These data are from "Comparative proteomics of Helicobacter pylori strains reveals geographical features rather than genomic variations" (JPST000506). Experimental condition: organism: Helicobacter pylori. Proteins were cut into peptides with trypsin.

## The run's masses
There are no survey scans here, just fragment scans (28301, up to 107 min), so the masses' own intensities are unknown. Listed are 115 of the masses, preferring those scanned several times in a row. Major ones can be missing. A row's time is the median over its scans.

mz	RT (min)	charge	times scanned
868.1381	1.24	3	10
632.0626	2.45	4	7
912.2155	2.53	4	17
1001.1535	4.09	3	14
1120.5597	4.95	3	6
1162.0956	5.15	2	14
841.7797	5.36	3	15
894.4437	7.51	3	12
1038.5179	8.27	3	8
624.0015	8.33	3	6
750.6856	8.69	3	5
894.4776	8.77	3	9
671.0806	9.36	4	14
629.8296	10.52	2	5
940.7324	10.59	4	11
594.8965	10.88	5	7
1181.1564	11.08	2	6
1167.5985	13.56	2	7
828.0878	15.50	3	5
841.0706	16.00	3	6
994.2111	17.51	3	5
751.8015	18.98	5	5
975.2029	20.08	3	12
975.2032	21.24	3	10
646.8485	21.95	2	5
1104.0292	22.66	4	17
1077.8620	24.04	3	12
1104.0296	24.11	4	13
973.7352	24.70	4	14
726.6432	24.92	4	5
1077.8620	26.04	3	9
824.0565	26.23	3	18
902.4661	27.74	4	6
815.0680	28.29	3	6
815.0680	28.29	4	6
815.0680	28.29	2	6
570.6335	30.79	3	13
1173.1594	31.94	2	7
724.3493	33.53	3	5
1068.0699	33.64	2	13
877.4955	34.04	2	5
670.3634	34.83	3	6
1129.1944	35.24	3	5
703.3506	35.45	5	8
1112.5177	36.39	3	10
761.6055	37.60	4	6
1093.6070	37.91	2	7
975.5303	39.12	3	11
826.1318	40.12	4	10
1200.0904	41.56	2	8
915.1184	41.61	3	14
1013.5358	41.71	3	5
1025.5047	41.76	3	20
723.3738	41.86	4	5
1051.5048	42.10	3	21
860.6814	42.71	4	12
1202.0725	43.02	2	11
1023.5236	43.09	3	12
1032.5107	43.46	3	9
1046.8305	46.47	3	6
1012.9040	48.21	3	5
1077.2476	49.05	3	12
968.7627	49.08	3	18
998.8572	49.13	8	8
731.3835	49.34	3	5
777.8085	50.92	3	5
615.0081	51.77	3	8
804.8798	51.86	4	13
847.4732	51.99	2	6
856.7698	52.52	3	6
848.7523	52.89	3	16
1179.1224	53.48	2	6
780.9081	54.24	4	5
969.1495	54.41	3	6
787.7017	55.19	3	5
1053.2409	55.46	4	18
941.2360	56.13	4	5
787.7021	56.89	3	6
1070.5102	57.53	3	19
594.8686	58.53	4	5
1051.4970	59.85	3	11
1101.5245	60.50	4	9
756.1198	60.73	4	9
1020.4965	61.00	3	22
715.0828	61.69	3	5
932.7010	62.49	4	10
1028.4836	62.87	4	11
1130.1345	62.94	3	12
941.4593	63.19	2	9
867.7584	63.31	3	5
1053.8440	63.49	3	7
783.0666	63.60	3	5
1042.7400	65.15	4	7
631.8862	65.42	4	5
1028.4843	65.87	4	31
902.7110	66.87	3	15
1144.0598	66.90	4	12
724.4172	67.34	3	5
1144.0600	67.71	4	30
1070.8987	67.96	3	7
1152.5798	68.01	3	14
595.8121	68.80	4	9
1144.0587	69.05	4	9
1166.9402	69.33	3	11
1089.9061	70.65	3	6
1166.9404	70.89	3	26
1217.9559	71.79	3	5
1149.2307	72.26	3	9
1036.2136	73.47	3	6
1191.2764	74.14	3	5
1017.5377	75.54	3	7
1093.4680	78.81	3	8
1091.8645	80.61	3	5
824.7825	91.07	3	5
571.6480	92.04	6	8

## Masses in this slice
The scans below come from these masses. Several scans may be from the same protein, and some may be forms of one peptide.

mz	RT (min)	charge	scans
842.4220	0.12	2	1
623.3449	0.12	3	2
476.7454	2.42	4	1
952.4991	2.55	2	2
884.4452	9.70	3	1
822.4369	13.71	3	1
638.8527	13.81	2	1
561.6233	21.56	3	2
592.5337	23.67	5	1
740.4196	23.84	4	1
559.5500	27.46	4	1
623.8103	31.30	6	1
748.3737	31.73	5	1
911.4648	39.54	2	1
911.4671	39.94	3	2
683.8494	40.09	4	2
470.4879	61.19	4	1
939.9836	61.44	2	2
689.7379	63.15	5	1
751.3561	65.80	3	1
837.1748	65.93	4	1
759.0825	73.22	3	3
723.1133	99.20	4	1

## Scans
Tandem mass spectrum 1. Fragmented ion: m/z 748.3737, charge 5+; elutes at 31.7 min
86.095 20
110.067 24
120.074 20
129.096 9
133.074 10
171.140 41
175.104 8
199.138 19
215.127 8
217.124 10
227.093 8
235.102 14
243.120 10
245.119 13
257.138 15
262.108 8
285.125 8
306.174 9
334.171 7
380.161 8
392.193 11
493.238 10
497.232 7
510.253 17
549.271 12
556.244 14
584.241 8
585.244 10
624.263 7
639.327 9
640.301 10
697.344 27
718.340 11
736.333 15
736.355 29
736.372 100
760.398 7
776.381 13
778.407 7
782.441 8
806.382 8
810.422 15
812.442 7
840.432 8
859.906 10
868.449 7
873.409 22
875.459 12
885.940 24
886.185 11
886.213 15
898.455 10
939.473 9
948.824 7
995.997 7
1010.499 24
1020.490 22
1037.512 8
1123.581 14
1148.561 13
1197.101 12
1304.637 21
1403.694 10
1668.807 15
Peak labels: 736.355 y6, 873.409 y7 +H, 1020.490 y8 +F, 1148.561 y9 +Q, 1304.637 y11 +GV, 1403.694 y12 +V, 782.441 b15^2, 493.238 y4-NH3, 718.340 y6-H2O, 840.432 y14-H2O^2, 86.095 immonium L/I
Top candidate: VVGFGANHLIEAIELKDHPFFVGVQFHPEFTSR [0.60]
Protein: a variant or close relative of CTP synthase (pyrG, Q9ZM99), if the peptide is right

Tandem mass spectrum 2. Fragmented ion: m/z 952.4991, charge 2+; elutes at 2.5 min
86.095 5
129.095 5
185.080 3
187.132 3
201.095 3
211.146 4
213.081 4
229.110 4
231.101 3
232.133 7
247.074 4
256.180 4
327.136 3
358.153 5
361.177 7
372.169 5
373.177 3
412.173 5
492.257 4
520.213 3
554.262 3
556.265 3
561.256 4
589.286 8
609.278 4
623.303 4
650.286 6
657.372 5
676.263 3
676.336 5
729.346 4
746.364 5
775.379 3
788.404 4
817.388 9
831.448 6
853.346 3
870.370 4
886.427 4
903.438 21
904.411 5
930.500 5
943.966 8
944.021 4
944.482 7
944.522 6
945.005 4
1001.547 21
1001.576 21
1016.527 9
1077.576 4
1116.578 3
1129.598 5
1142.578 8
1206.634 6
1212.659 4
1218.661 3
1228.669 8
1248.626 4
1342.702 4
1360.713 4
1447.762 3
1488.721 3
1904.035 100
Peak labels: 361.177 y3 +EGR, 589.286 y5 +VE, 676.336 y6 +S, 775.379 y7 +V, 1001.576 y9 +LL, 1116.578 y10 +D, 1360.713 y12 +LM, 1447.762 y13 +S, 256.180 b2 +RV, 657.372 b6, 788.404 b7 +M, 903.438 b8 +D, 1016.527 b9 +L, 1129.598 b10 +L, 1228.669 b11 +V, 1342.702 y12-H2O, 86.095 immonium L/I
Top candidate: RVNSSLMDLLVSVEEGR [0.99]
Protein: Outer membrane protein assembly factor BamA (bamA, O25369)

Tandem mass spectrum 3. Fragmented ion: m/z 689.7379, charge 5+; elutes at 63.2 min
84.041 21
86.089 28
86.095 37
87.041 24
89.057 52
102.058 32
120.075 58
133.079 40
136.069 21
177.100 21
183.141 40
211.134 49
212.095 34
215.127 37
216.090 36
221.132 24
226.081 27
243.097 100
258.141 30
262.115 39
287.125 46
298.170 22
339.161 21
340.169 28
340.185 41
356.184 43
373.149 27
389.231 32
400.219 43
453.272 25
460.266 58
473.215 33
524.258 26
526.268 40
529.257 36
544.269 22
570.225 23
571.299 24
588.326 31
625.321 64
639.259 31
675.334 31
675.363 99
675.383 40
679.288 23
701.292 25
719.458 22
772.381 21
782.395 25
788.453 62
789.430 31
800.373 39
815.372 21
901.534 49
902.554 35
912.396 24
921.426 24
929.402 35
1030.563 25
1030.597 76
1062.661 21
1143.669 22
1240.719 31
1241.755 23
Peak labels: 588.326 y5, 675.363 y6 +S, 788.453 y7 +I, 901.534 y8 +I, 1030.563 y9 +E, 1143.669 y10 +L, 1240.719 y11 +P, 544.269 b5, 258.141 y2-H2O, 571.299 y5-NH3, 226.081 b2-NH3, 339.161 b3-NH3, 526.268 b5-H2O, 625.321 b6-H2O, 262.115 internal GGF, 340.185 internal EPL, 400.219 internal ISQA, 453.272 internal PLEI, 473.215 internal PNFN, 86.095 immonium L/I
Top candidate: NQLTSVGDEGGFAPNFNNNVEPLEIISQAIEK [0.90]
Protein: a variant or close relative of Enolase (eno, P48285)

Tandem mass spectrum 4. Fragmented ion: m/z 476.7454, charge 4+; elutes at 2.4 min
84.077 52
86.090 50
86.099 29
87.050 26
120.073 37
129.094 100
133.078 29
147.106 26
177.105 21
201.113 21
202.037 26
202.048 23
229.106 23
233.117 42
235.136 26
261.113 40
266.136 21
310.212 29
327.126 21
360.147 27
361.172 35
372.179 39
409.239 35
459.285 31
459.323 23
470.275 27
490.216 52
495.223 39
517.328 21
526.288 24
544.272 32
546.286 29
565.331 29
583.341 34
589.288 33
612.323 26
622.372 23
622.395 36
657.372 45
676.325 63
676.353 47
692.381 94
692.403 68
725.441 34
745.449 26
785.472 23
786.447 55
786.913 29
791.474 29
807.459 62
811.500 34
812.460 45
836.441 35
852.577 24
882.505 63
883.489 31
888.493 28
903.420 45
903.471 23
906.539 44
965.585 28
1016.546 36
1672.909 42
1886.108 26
Same neutral mass as scan 2, at another charge and at about the same time. Shared peaks include scan 2's b6, b8, y5 and y6.
Peak labels: 589.288 y5, 676.325 y6 +S, 888.493 y8 +LV, 657.372 b6, 903.420 b8 +MD, 86.099 immonium L/I
Top candidate: RVNSSLMDLLVSVEEGR [0.90]
Protein: Outer membrane protein assembly factor BamA (bamA, O25369)

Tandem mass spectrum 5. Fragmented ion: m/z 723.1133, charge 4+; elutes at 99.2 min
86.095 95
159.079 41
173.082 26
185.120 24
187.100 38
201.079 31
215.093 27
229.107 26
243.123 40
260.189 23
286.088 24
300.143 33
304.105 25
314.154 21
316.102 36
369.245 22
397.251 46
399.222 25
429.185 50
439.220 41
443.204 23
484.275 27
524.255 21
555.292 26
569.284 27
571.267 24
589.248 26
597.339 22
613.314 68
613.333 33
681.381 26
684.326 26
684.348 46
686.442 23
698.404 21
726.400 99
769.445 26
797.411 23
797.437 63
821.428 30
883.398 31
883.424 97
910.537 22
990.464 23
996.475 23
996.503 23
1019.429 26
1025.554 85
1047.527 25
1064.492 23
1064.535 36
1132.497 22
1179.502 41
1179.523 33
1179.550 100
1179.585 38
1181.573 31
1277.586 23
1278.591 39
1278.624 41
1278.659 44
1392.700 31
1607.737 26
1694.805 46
Peak labels: 397.251 y3 +HLK, 821.428 y6 +FNY, 1064.535 y8 +EN, 1179.550 y9 +D, 1278.624 y10 +V, 1694.805 y14, 883.424 y15^2 +A, 990.464 y17^2 +DV, 613.314 b6, 726.400 b7 +L, 797.437 b8 +A, 910.537 b9 +L, 1025.554 b10 +D, 524.255 y8-NH3^2, 698.404 a7, 769.445 a8, 399.222 internal ALDV, 86.095 immonium L/I
Top candidate: LGEEIALALDVASSELVDENFNYHLK [0.90]
Protein: Enolase (eno, P48285)

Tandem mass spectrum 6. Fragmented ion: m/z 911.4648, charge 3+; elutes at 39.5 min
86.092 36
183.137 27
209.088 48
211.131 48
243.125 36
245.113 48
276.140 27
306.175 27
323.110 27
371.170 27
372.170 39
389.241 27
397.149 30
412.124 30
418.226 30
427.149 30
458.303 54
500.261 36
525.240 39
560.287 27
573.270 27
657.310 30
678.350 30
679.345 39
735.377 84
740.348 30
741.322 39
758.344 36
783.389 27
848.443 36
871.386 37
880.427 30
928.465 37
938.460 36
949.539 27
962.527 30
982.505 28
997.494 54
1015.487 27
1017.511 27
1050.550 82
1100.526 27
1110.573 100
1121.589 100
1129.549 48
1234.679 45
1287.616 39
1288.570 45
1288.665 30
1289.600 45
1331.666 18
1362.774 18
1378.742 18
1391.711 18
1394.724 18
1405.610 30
Peak labels: 389.241 y3 +IEK, 678.350 y6 +ASM, 735.377 y7 +G, 848.443 y8 +L, 1050.550 y10 +TT, 1121.589 y11 +A, 1234.679 y12 +L, 657.310 b6, 758.344 b7 +T, 928.465 b9 +IG, 1015.487 b10 +S, 740.348 b7-H2O, 1110.573 b11-H2O
Top candidate: FGLSDHTIGSLC[Carbamidomethyl]PILATTLGASMIEK [0.90]
Protein: Pseudaminic acid synthase (pseI, A0AAE7P5X6)

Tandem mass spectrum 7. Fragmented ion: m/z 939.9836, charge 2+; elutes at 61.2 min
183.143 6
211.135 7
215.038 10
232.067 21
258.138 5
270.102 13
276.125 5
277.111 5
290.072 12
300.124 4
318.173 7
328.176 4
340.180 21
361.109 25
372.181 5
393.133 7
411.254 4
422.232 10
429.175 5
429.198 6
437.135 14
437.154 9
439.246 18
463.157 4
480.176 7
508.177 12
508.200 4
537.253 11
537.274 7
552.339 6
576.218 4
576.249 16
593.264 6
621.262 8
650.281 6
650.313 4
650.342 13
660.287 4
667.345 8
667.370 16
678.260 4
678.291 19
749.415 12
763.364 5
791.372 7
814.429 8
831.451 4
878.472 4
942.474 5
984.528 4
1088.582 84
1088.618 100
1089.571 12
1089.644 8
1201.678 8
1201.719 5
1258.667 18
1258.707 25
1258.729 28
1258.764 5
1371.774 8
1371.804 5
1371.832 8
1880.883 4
Peak labels: 422.232 y3 +FQK, 537.274 y4 +D, 650.342 y5 +L, 749.415 y6 +V, 878.472 y7 +E, 1088.582 y9 +PL, 1201.678 y10 +I, 1258.707 y11 +G, 1371.774 y12 +L, 361.109 b3 +AC[Carbamidomethyl]E, 508.177 b4 +F, 621.262 b5 +L, 678.291 b6 +G, 791.372 b7 +I, 660.287 b6-H2O, 552.339 internal PLEVL
Top candidate: AC[Carbamidomethyl]EFLGIPLEVLDFQK [0.99]
Protein: tRNA-specific 2-thiouridylase MnmA (mnmA, Q9ZJQ0)

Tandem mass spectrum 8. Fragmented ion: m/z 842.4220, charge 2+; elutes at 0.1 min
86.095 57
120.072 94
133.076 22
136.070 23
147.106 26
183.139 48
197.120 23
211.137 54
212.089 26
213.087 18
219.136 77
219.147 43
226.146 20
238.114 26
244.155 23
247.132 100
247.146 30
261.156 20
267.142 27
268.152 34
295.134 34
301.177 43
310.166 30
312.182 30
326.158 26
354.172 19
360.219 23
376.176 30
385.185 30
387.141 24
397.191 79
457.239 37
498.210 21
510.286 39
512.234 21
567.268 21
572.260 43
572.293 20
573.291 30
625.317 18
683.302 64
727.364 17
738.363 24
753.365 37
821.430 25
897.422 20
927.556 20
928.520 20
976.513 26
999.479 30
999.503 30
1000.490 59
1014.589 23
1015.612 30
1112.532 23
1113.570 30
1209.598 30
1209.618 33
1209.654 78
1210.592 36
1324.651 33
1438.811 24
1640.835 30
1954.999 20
Peak labels: 457.239 y3 +FYK, 999.479 y8, 1209.618 y10 +PL, 1324.651 y11 +D, 247.146 b2 +VF, 683.302 y5-NH3, 1210.592 b11-NH3, 219.147 a2, 86.095 immonium L/I
Top candidate: VFLDPLGEIQN[Deamidated]FYK [0.55]
Protein: Adenylate kinase (adk, A0A1Q9J9V1), if the peptide is right

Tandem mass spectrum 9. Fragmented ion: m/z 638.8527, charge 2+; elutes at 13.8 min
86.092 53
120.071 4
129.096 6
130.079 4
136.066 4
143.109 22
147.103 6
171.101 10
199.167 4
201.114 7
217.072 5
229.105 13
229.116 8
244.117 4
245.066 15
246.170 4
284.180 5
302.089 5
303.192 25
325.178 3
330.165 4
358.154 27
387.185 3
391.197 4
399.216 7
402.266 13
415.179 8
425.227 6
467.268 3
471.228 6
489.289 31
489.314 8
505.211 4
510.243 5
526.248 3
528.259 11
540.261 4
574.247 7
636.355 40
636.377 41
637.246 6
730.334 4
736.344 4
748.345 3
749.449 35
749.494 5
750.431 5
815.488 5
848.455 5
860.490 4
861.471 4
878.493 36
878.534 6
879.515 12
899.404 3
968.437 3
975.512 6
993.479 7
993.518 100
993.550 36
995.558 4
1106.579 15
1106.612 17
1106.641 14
Peak labels: 402.266 y4, 636.377 y6 +FS, 749.449 y7 +I, 878.493 y8 +E, 993.518 y9 +D, 1106.612 y10 +I, 399.216 b4, 528.259 b5 +E, 860.490 y8-H2O, 861.471 y8-NH3, 975.512 y9-H2O, 510.243 b5-H2O, 391.197 internal FSVG
Top candidate: GLIDEIFSVGVK [0.99]
Protein: Flagellum-specific ATP synthase (fliI, O07025)

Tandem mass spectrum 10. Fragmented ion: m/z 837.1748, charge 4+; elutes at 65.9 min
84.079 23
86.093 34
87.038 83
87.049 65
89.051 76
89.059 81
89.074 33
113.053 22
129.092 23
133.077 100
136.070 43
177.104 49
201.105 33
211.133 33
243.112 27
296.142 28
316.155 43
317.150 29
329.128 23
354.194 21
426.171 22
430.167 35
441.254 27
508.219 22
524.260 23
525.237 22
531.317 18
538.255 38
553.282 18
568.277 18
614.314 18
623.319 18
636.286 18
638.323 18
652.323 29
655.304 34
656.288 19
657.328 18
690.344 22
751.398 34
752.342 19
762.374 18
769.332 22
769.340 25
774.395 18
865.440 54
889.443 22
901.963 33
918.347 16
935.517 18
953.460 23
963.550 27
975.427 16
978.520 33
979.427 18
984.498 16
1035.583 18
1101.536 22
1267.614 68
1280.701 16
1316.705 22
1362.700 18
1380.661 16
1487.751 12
Peak labels: 652.323 y5, 751.398 y6 +V, 963.550 y8 +IV, 1487.751 y13, 901.963 y16^2 +PFA, 655.304 b5, 752.342 b6 +P, 865.440 b7 +I, 978.520 b8 +L, 1267.614 b11 +SSD, 568.277 b10-NH3^2, 1362.700 b12-H2O, 84.079 immonium K-NH3
Top candidate: KTFDYPILSSDLYPFAAHNMAIVVNDYLK [0.90]
Protein: Translocation protein TolB (BIZ48_07140, A0A1Q9JBX9)

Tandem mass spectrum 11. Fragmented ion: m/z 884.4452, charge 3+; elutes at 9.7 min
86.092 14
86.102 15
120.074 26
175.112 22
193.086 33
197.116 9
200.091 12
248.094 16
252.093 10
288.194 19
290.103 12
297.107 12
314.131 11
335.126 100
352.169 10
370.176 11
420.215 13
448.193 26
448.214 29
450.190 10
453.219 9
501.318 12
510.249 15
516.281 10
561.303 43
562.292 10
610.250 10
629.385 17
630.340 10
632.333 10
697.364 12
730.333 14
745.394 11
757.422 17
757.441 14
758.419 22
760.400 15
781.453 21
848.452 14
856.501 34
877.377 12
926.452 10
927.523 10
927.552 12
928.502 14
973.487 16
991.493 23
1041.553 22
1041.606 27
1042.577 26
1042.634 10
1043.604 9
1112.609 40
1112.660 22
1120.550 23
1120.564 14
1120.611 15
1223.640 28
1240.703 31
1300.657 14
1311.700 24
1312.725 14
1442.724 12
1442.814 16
Peak labels: 501.318 y4, 629.385 y5 +Q, 757.422 y6 +Q, 856.501 y7 +V, 927.523 y8 +A, 1112.609 y10 +AN, 1311.700 y12 +AQ, 448.214 b3 +[Carbamidomethyl]-YNI, 561.303 b4 +L, 632.333 b5 +A, 760.400 b6 +Q, 991.493 b9 +SGS, 1223.640 y11-NH3, 973.487 b9-H2O, 1120.550 b10-H2O
Top candidate: [Carbamidomethyl]-YNILAQSGSFAMAQANAVQQNVLR [0.75]
Protein: Flagellin B (flaB, Q07911), if the peptide is right

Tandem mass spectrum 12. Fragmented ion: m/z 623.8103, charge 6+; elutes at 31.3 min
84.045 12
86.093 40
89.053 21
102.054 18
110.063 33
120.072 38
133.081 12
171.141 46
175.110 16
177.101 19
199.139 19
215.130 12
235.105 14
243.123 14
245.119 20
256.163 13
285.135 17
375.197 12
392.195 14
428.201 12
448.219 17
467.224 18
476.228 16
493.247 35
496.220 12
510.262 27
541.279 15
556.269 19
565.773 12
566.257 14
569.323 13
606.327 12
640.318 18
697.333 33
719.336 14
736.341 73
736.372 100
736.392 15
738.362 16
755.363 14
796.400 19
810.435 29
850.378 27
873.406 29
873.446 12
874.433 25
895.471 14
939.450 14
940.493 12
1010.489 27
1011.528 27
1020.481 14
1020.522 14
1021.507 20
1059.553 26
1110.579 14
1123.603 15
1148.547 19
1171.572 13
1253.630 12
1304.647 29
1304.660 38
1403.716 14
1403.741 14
Peak labels: 510.262 y4, 736.372 y6 +PE, 873.406 y7 +H, 1020.481 y8 +F, 1148.547 y9 +Q, 1304.647 y11 +GV, 1403.716 y12 +V, 199.139 b2 +VV, 256.163 b3 +G, 895.471 b9, 245.119 y2-NH3, 493.247 y4-NH3, 719.336 y6-NH3, 428.201 y7-H2O^2, 565.773 y9-H2O^2, 566.257 y9-NH3^2, 375.197 internal VQF, 392.195 internal PFF, 86.093 immonium L/I, 102.054 immonium E
Top candidate: VVGFGANHLIEAIELKDHPFFVGVQFHPEFTSR [0.90]
Protein: a variant or close relative of CTP synthase (pyrG, Q9ZM99)

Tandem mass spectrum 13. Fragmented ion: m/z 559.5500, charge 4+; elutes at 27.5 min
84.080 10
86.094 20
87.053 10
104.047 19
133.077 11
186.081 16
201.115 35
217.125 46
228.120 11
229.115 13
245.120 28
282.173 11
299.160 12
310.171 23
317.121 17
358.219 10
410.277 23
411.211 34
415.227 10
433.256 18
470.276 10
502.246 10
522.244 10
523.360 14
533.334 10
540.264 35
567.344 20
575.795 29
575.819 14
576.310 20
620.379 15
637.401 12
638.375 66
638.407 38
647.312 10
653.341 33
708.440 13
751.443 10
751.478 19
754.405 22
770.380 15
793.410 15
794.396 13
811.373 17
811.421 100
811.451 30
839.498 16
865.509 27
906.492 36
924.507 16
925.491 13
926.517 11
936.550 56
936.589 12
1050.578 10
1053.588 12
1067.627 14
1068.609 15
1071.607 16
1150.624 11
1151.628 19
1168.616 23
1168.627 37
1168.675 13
Peak labels: 310.171 y2 +YK, 540.264 y4 +ET, 653.341 y5 +L, 754.405 y6 +T, 811.421 y7 +G, 924.507 y8 +L, 1168.627 y10 +PF, 229.115 b2 +DI, 567.344 b5 +KPL, 638.375 b6 +A, 751.478 b7 +L, 865.509 b8 +N, 433.256 b8^2, 936.550 b9 +A, 793.410 y7-H2O, 794.396 y7-NH3, 906.492 y8-H2O, 1150.624 y10-H2O, 575.819 y10-H2O^2, 576.310 y10-NH3^2, 620.379 b6-H2O, 1050.578 b10-NH3, 410.277 internal KPLA, 84.080 immonium K-NH3, 86.094 immonium L/I
Top candidate: DIKPLALNAMPFLGTLETYK [0.99]
Protein: tRNA-specific 2-thiouridylase MnmA (mnmA, Q9ZJQ0)

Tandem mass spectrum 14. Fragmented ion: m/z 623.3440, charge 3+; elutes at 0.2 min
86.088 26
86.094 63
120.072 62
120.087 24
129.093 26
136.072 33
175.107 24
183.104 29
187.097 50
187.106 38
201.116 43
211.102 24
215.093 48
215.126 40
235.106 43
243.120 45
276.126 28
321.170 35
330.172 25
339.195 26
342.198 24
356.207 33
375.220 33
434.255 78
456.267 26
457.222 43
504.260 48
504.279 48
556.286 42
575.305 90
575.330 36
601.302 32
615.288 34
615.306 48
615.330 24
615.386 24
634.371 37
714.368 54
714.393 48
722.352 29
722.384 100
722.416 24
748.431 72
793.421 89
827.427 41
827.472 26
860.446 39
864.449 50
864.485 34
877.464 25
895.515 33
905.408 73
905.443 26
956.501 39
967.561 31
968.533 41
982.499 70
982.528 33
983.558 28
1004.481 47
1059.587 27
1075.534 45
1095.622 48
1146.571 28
Peak labels: no ion series assigned
Top candidate: none found

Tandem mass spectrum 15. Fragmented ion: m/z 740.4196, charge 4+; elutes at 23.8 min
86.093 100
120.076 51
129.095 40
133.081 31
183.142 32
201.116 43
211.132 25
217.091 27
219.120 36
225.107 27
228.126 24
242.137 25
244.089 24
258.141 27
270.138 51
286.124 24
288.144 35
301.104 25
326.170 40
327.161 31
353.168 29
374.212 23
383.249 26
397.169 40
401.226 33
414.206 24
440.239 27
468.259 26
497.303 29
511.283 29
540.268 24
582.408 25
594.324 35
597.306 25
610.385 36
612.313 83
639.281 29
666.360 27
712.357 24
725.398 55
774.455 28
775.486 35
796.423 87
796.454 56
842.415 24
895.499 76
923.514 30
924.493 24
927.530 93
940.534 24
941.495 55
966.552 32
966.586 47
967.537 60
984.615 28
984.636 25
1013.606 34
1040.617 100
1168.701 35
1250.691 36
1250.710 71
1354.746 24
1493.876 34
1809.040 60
Peak labels: 374.212 y3 +AQR, 511.283 y4 +H, 612.313 y5 +T, 725.398 y6 +I, 796.454 y7 +A, 895.499 y8 +V, 966.552 y9 +A, 927.530 b8, 1040.617 b9 +I, 1168.701 b10 +K, 1493.876 b13 +PLD, 1809.040 b16 +ISD, 940.534 b17^2 +A, 326.170 internal PLD
Top candidate: RLLNITSEIKPLDISDAIAVAITHAQR [0.99]
Protein: Crossover junction endodeoxyribonuclease RuvC (ruvC, O25544)

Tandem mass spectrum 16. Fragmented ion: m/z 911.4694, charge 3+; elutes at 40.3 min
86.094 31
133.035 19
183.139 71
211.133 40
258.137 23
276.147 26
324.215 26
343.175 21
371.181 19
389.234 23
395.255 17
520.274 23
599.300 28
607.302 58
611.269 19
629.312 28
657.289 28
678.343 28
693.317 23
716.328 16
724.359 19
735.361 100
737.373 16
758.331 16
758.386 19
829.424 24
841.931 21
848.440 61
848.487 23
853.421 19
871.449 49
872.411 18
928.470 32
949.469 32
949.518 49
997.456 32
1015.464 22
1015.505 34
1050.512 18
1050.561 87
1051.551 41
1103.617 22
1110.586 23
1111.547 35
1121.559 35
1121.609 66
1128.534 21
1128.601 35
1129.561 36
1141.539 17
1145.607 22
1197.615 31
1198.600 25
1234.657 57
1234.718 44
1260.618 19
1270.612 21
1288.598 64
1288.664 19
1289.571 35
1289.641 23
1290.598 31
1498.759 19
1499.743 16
The same precursor as scan 6. The peaks in common include that scan's b10, y3, y6, y7, y8, y10, y11 and y12.
Peak labels: 276.147 y2 +EK, 389.234 y3 +I, 520.274 y4 +M, 607.302 y5 +S, 678.343 y6 +A, 735.361 y7 +G, 848.440 y8 +L, 949.518 y9 +T, 1050.561 y10 +T, 1121.609 y11 +A, 1234.657 y12 +L, 657.289 b6, 758.331 b7 +T, 928.470 b9 +IG, 1015.464 b10 +S, 1128.534 b11 +L, 1288.598 b12 +C[Carbamidomethyl], 693.317 b13^2 +P, 1498.759 b14 +I, 841.931 b16^2 +LA, 258.137 y2-H2O, 853.421 b8-H2O, 997.456 b10-H2O, 1270.612 b12-H2O, 86.094 immonium L/I
Top candidate: FGLSDHTIGSLC[Carbamidomethyl]PILATTLGASMIEK [0.99]
Protein: Pseudaminic acid synthase (pseI, A0AAE7P5X6)

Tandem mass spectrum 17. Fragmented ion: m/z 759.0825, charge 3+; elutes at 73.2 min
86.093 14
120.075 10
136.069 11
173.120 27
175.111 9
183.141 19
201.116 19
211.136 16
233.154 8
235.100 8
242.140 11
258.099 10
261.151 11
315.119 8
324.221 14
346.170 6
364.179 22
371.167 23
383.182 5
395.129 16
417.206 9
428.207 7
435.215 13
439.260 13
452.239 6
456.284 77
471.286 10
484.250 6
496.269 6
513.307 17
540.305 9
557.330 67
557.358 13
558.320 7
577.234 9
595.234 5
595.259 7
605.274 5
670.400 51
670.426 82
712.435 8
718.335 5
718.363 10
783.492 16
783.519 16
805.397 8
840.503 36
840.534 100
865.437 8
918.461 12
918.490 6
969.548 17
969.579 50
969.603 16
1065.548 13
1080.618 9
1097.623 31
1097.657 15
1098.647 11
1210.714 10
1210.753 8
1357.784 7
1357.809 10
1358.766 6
Peak labels: 456.284 y4, 557.330 y5 +T, 670.426 y6 +L, 783.519 y7 +I, 840.534 y8 +G, 969.579 y9 +E, 1097.623 y10 +Q, 1210.714 y11 +L, 1357.784 y12 +F, 595.259 b5, 805.397 b7 +PI, 918.461 b8 +L, 1065.548 b9 +F, 439.260 y4-NH3, 540.305 y5-NH3, 1080.618 y10-NH3, 670.400 y12-H2O^2, 346.170 b3-H2O, 417.206 b4-H2O, 577.234 b5-H2O
Top candidate: SIYAC[Carbamidomethyl]PILFLQEGILTPIAR [0.99]
Protein: CTP synthase (pyrG, Q9ZM99)

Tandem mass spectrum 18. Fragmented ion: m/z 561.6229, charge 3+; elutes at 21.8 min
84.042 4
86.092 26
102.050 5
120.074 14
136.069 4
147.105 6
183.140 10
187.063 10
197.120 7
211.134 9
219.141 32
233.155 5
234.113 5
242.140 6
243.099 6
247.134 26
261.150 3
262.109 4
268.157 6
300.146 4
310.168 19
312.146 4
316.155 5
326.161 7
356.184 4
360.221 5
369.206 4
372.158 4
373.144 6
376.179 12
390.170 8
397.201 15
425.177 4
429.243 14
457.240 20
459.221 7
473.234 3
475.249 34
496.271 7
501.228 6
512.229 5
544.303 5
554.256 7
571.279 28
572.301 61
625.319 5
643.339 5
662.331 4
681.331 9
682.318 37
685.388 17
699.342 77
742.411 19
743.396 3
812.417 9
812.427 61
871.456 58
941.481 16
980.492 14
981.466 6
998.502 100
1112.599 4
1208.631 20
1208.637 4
Peak labels: 457.240 y3 +FYK, 571.279 y4 +N, 699.342 y5 +Q, 812.427 y6 +I, 941.481 y7 +E, 998.502 y8 +G, 1208.631 y10 +PL, 662.331 y11^2 +D, 360.221 b3 +VFL, 475.249 b4 +D, 572.301 b5 +P, 685.388 b6 +L, 742.411 b7 +G, 871.456 b8 +E, 1112.599 b10 +IQ, 554.256 y4-NH3, 682.318 y5-NH3, 980.492 y8-H2O, 981.466 y8-NH3, 425.177 internal NFY, 473.234 internal FLDP
Top candidate: VFLDPLGEIQNFYK [0.99]
Protein: Adenylate kinase (adk, A0A1Q9J9V1)

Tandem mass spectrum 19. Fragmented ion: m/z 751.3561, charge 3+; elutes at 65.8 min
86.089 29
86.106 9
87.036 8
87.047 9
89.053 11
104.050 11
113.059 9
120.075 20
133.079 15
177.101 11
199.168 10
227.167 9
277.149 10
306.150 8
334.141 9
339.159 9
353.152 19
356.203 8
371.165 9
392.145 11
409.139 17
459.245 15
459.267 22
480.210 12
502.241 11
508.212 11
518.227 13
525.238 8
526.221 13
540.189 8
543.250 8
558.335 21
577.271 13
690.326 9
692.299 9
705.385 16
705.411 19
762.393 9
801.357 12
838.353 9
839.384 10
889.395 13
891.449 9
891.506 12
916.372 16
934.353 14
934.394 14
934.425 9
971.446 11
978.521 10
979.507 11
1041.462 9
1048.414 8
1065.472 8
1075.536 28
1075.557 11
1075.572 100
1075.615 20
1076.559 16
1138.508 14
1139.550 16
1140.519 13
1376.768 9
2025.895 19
Peak labels: 459.267 y5, 558.335 y6 +V, 705.411 y7 +F, 978.521 y9 +SW, 1075.572 y10 +P, 526.221 b5, 409.139 b4-H2O, 508.212 b5-H2O, 392.145 internal FED, 104.050 immonium M
Top candidate: [Gln->pyro-Glu]-QNNSVFEDM[Oxidation]IPSWFVGVAGR [0.90]
Protein: Lipase (B0X69_02455, A0A4Y4X1Q0)

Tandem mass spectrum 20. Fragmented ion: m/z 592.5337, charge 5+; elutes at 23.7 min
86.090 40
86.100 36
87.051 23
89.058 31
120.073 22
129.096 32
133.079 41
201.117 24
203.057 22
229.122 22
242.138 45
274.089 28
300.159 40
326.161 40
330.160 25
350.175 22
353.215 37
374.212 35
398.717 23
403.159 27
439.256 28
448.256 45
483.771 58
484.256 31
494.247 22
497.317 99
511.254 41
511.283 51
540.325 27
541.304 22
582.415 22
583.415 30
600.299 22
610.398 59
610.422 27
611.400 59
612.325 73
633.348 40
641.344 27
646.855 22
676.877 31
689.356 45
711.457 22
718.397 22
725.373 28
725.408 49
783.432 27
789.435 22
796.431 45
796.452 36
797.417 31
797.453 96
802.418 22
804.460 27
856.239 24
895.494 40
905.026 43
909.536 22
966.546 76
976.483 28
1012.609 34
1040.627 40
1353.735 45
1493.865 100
The same neutral mass as scan 15, in a different charge state and at about the same time. Recurring here: scan 15's b13, y3, y4, y5, y6, y7, y8 and y9.
Peak labels: 374.212 y3 +AQR, 511.283 y4 +H, 612.325 y5 +T, 725.408 y6 +I, 796.452 y7 +A, 895.494 y8 +V, 448.256 y8^2, 966.546 y9 +A, 483.771 y9^2, 540.325 y10^2 +I, 633.348 y12^2 +DA, 676.877 y13^2 +S, 497.317 b4, 610.398 b5 +I, 711.457 b6 +T, 1040.627 b9 +SEI, 1493.865 b13, 905.026 b16^2 +ISD, 494.247 y4-NH3, 439.256 y8-H2O^2
Top candidate: RLLNITSEIKPLDISDAIAVAITHAQR [0.99]
Protein: Crossover junction endodeoxyribonuclease RuvC (ruvC, O25544)

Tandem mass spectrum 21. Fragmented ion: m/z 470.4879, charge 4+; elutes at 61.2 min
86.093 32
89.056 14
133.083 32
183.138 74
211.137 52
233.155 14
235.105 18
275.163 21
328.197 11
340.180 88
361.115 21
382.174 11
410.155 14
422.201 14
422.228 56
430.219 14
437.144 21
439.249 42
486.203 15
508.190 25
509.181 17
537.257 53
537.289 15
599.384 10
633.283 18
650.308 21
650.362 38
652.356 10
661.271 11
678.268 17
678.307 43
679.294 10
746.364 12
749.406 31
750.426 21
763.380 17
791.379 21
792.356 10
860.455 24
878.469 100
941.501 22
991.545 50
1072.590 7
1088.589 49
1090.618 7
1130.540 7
Same neutral mass as scan 7, at another charge and at about the same time. Shared peaks include scan 7's b3, b4, b7, y6, y7 and y9.
Peak labels: 537.257 y4, 650.362 y5 +L, 749.406 y6 +V, 878.469 y7 +E, 991.545 y8 +L, 1088.589 y9 +P, 361.115 b3 +AC[Carbamidomethyl]E, 508.190 b4 +F, 791.379 b7 +LGI, 1130.540 b10 +PLE, 860.455 y7-H2O, 763.380 a7, 437.144 internal C[Carbamidomethyl]EF
Top candidate: AC[Carbamidomethyl]EFLGIPLEVLDFQK [0.99]
Protein: tRNA-specific 2-thiouridylase MnmA (mnmA, Q9ZJQ0)

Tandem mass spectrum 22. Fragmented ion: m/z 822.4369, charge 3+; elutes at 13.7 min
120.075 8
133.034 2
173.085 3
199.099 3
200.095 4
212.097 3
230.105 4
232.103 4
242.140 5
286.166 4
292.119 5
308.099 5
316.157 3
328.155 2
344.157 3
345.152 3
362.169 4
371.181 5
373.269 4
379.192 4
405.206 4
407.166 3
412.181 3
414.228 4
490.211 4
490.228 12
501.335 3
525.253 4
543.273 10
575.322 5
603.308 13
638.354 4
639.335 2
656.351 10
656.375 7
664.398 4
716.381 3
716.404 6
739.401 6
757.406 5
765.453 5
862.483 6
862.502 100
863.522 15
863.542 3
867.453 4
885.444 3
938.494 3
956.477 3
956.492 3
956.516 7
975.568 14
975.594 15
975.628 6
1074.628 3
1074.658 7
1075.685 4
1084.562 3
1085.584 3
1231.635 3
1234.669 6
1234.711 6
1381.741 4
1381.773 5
Peak labels: 501.335 y4, 664.398 y5 +Y, 765.453 y6 +T, 862.502 y7 +P, 975.594 y8 +I, 1074.658 y9 +V, 1234.669 y10 +C[Carbamidomethyl], 1381.741 y11 +F, 414.228 b4, 543.273 b5 +E, 656.351 b6 +L, 757.406 b7 +T, 956.516 b9 +QA, 1084.562 b10 +Q, 1231.635 b11 +F, 638.354 b6-H2O, 639.335 b6-NH3, 739.401 b7-H2O, 867.453 b8-H2O, 938.494 b9-H2O, 344.157 internal PTY-H2O, 362.169 internal PTY, 490.228 internal PTYQ, 603.308 internal PTYQL
Top candidate: TALQELTQAQFC[Carbamidomethyl]VIPTYQLLK [0.99]
Protein: Ribonuclease 3 (rnc, P56118)

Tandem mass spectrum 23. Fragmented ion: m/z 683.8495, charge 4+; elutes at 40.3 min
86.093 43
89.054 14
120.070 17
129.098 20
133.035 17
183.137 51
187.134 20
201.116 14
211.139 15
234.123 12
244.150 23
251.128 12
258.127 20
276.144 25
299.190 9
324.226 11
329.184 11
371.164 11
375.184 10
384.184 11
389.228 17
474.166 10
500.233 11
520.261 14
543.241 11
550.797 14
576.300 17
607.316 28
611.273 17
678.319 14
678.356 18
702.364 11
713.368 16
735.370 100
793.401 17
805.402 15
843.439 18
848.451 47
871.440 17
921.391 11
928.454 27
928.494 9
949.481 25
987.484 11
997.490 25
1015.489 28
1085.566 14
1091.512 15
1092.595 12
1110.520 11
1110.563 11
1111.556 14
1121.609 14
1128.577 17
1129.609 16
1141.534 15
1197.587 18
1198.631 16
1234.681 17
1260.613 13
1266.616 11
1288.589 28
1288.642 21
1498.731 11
The same neutral mass as scan 6, at another charge. Recurring here: scan 6's b9, b10, y6, y7, y8, y11 and y12.
Peak labels: 607.316 y5, 678.356 y6 +A, 735.370 y7 +G, 848.451 y8 +L, 1121.609 y11 +ATT, 1234.681 y12 +L, 843.439 y24^3, 871.440 b8, 928.454 b9 +G, 1015.489 b10 +S, 1128.577 b11 +L, 1288.589 b12 +C[Carbamidomethyl], 1498.731 b14 +PI, 997.490 b10-H2O, 1110.563 b11-H2O, 1260.613 a12, 329.184 internal LGAS
Top candidate: FGLSDHTIGSLC[Carbamidomethyl]PILATTLGASMIEK [0.90]
Protein: Pseudaminic acid synthase (pseI, A0AAE7P5X6)

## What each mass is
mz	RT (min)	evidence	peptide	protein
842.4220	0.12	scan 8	VFLDPLGEIQN[Deamidated]FYK (uncertain)	adk, if the peptide is right
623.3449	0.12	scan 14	no label	-
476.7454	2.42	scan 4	RVNSSLMDLLVSVEEGR	bamA
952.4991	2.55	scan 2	RVNSSLMDLLVSVEEGR	bamA
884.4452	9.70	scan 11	[Carbamidomethyl]-YNILAQSGSFAMAQANAVQQNVLR (uncertain)	flaB, if the peptide is right
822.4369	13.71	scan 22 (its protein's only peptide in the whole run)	TALQELTQAQFC[Carbamidomethyl]VIPTYQLLK	rnc (rests on one peptide)
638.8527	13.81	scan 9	GLIDEIFSVGVK	fliI
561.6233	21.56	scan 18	VFLDPLGEIQNFYK	adk
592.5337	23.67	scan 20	RLLNITSEIKPLDISDAIAVAITHAQR	ruvC
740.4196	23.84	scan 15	RLLNITSEIKPLDISDAIAVAITHAQR	ruvC
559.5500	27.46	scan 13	DIKPLALNAMPFLGTLETYK	mnmA
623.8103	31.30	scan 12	VVGFGANHLIEAIELKDHPFFVGVQFHPEFTSR	a variant or close relative of pyrG
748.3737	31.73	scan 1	VVGFGANHLIEAIELKDHPFFVGVQFHPEFTSR (uncertain)	a variant or close relative of pyrG, if the peptide is right
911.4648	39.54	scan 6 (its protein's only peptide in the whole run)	FGLSDHTIGSLC[Carbamidomethyl]PILATTLGASMIEK	pseI (rests on one peptide)
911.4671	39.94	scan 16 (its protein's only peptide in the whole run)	FGLSDHTIGSLC[Carbamidomethyl]PILATTLGASMIEK	pseI (rests on one peptide)
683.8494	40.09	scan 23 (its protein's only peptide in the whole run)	FGLSDHTIGSLC[Carbamidomethyl]PILATTLGASMIEK	pseI (rests on one peptide)
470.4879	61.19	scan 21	AC[Carbamidomethyl]EFLGIPLEVLDFQK	mnmA
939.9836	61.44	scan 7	AC[Carbamidomethyl]EFLGIPLEVLDFQK	mnmA
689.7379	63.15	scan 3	NQLTSVGDEGGFAPNFNNNVEPLEIISQAIEK	a variant or close relative of eno
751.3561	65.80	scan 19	[Gln->pyro-Glu]-QNNSVFEDM[Oxidation]IPSWFVGVAGR	Lipase (A0A4Y4X1Q0)
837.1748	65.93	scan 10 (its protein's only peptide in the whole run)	KTFDYPILSSDLYPFAAHNMAIVVNDYLK	Translocation protein TolB (A0A1Q9JBX9) (rests on one peptide)
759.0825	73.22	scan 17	SIYAC[Carbamidomethyl]PILFLQEGILTPIAR	pyrG
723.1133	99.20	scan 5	LGEEIALALDVASSELVDENFNYHLK	eno

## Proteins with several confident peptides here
- Scans 3 and 5: 2 peptides of Enolase (eno, P48285) or of its close relatives.
- Scans 7, 13 and 21: 2 peptides of tRNA-specific 2-thiouridylase MnmA (mnmA, Q9ZJQ0). These scans cover residues 51-66 and 166-185 of its 342 residues.
- Scans 12 and 17: 2 peptides of CTP synthase (pyrG, Q9ZM99) or of its close relatives. Scan 1 may belong here too.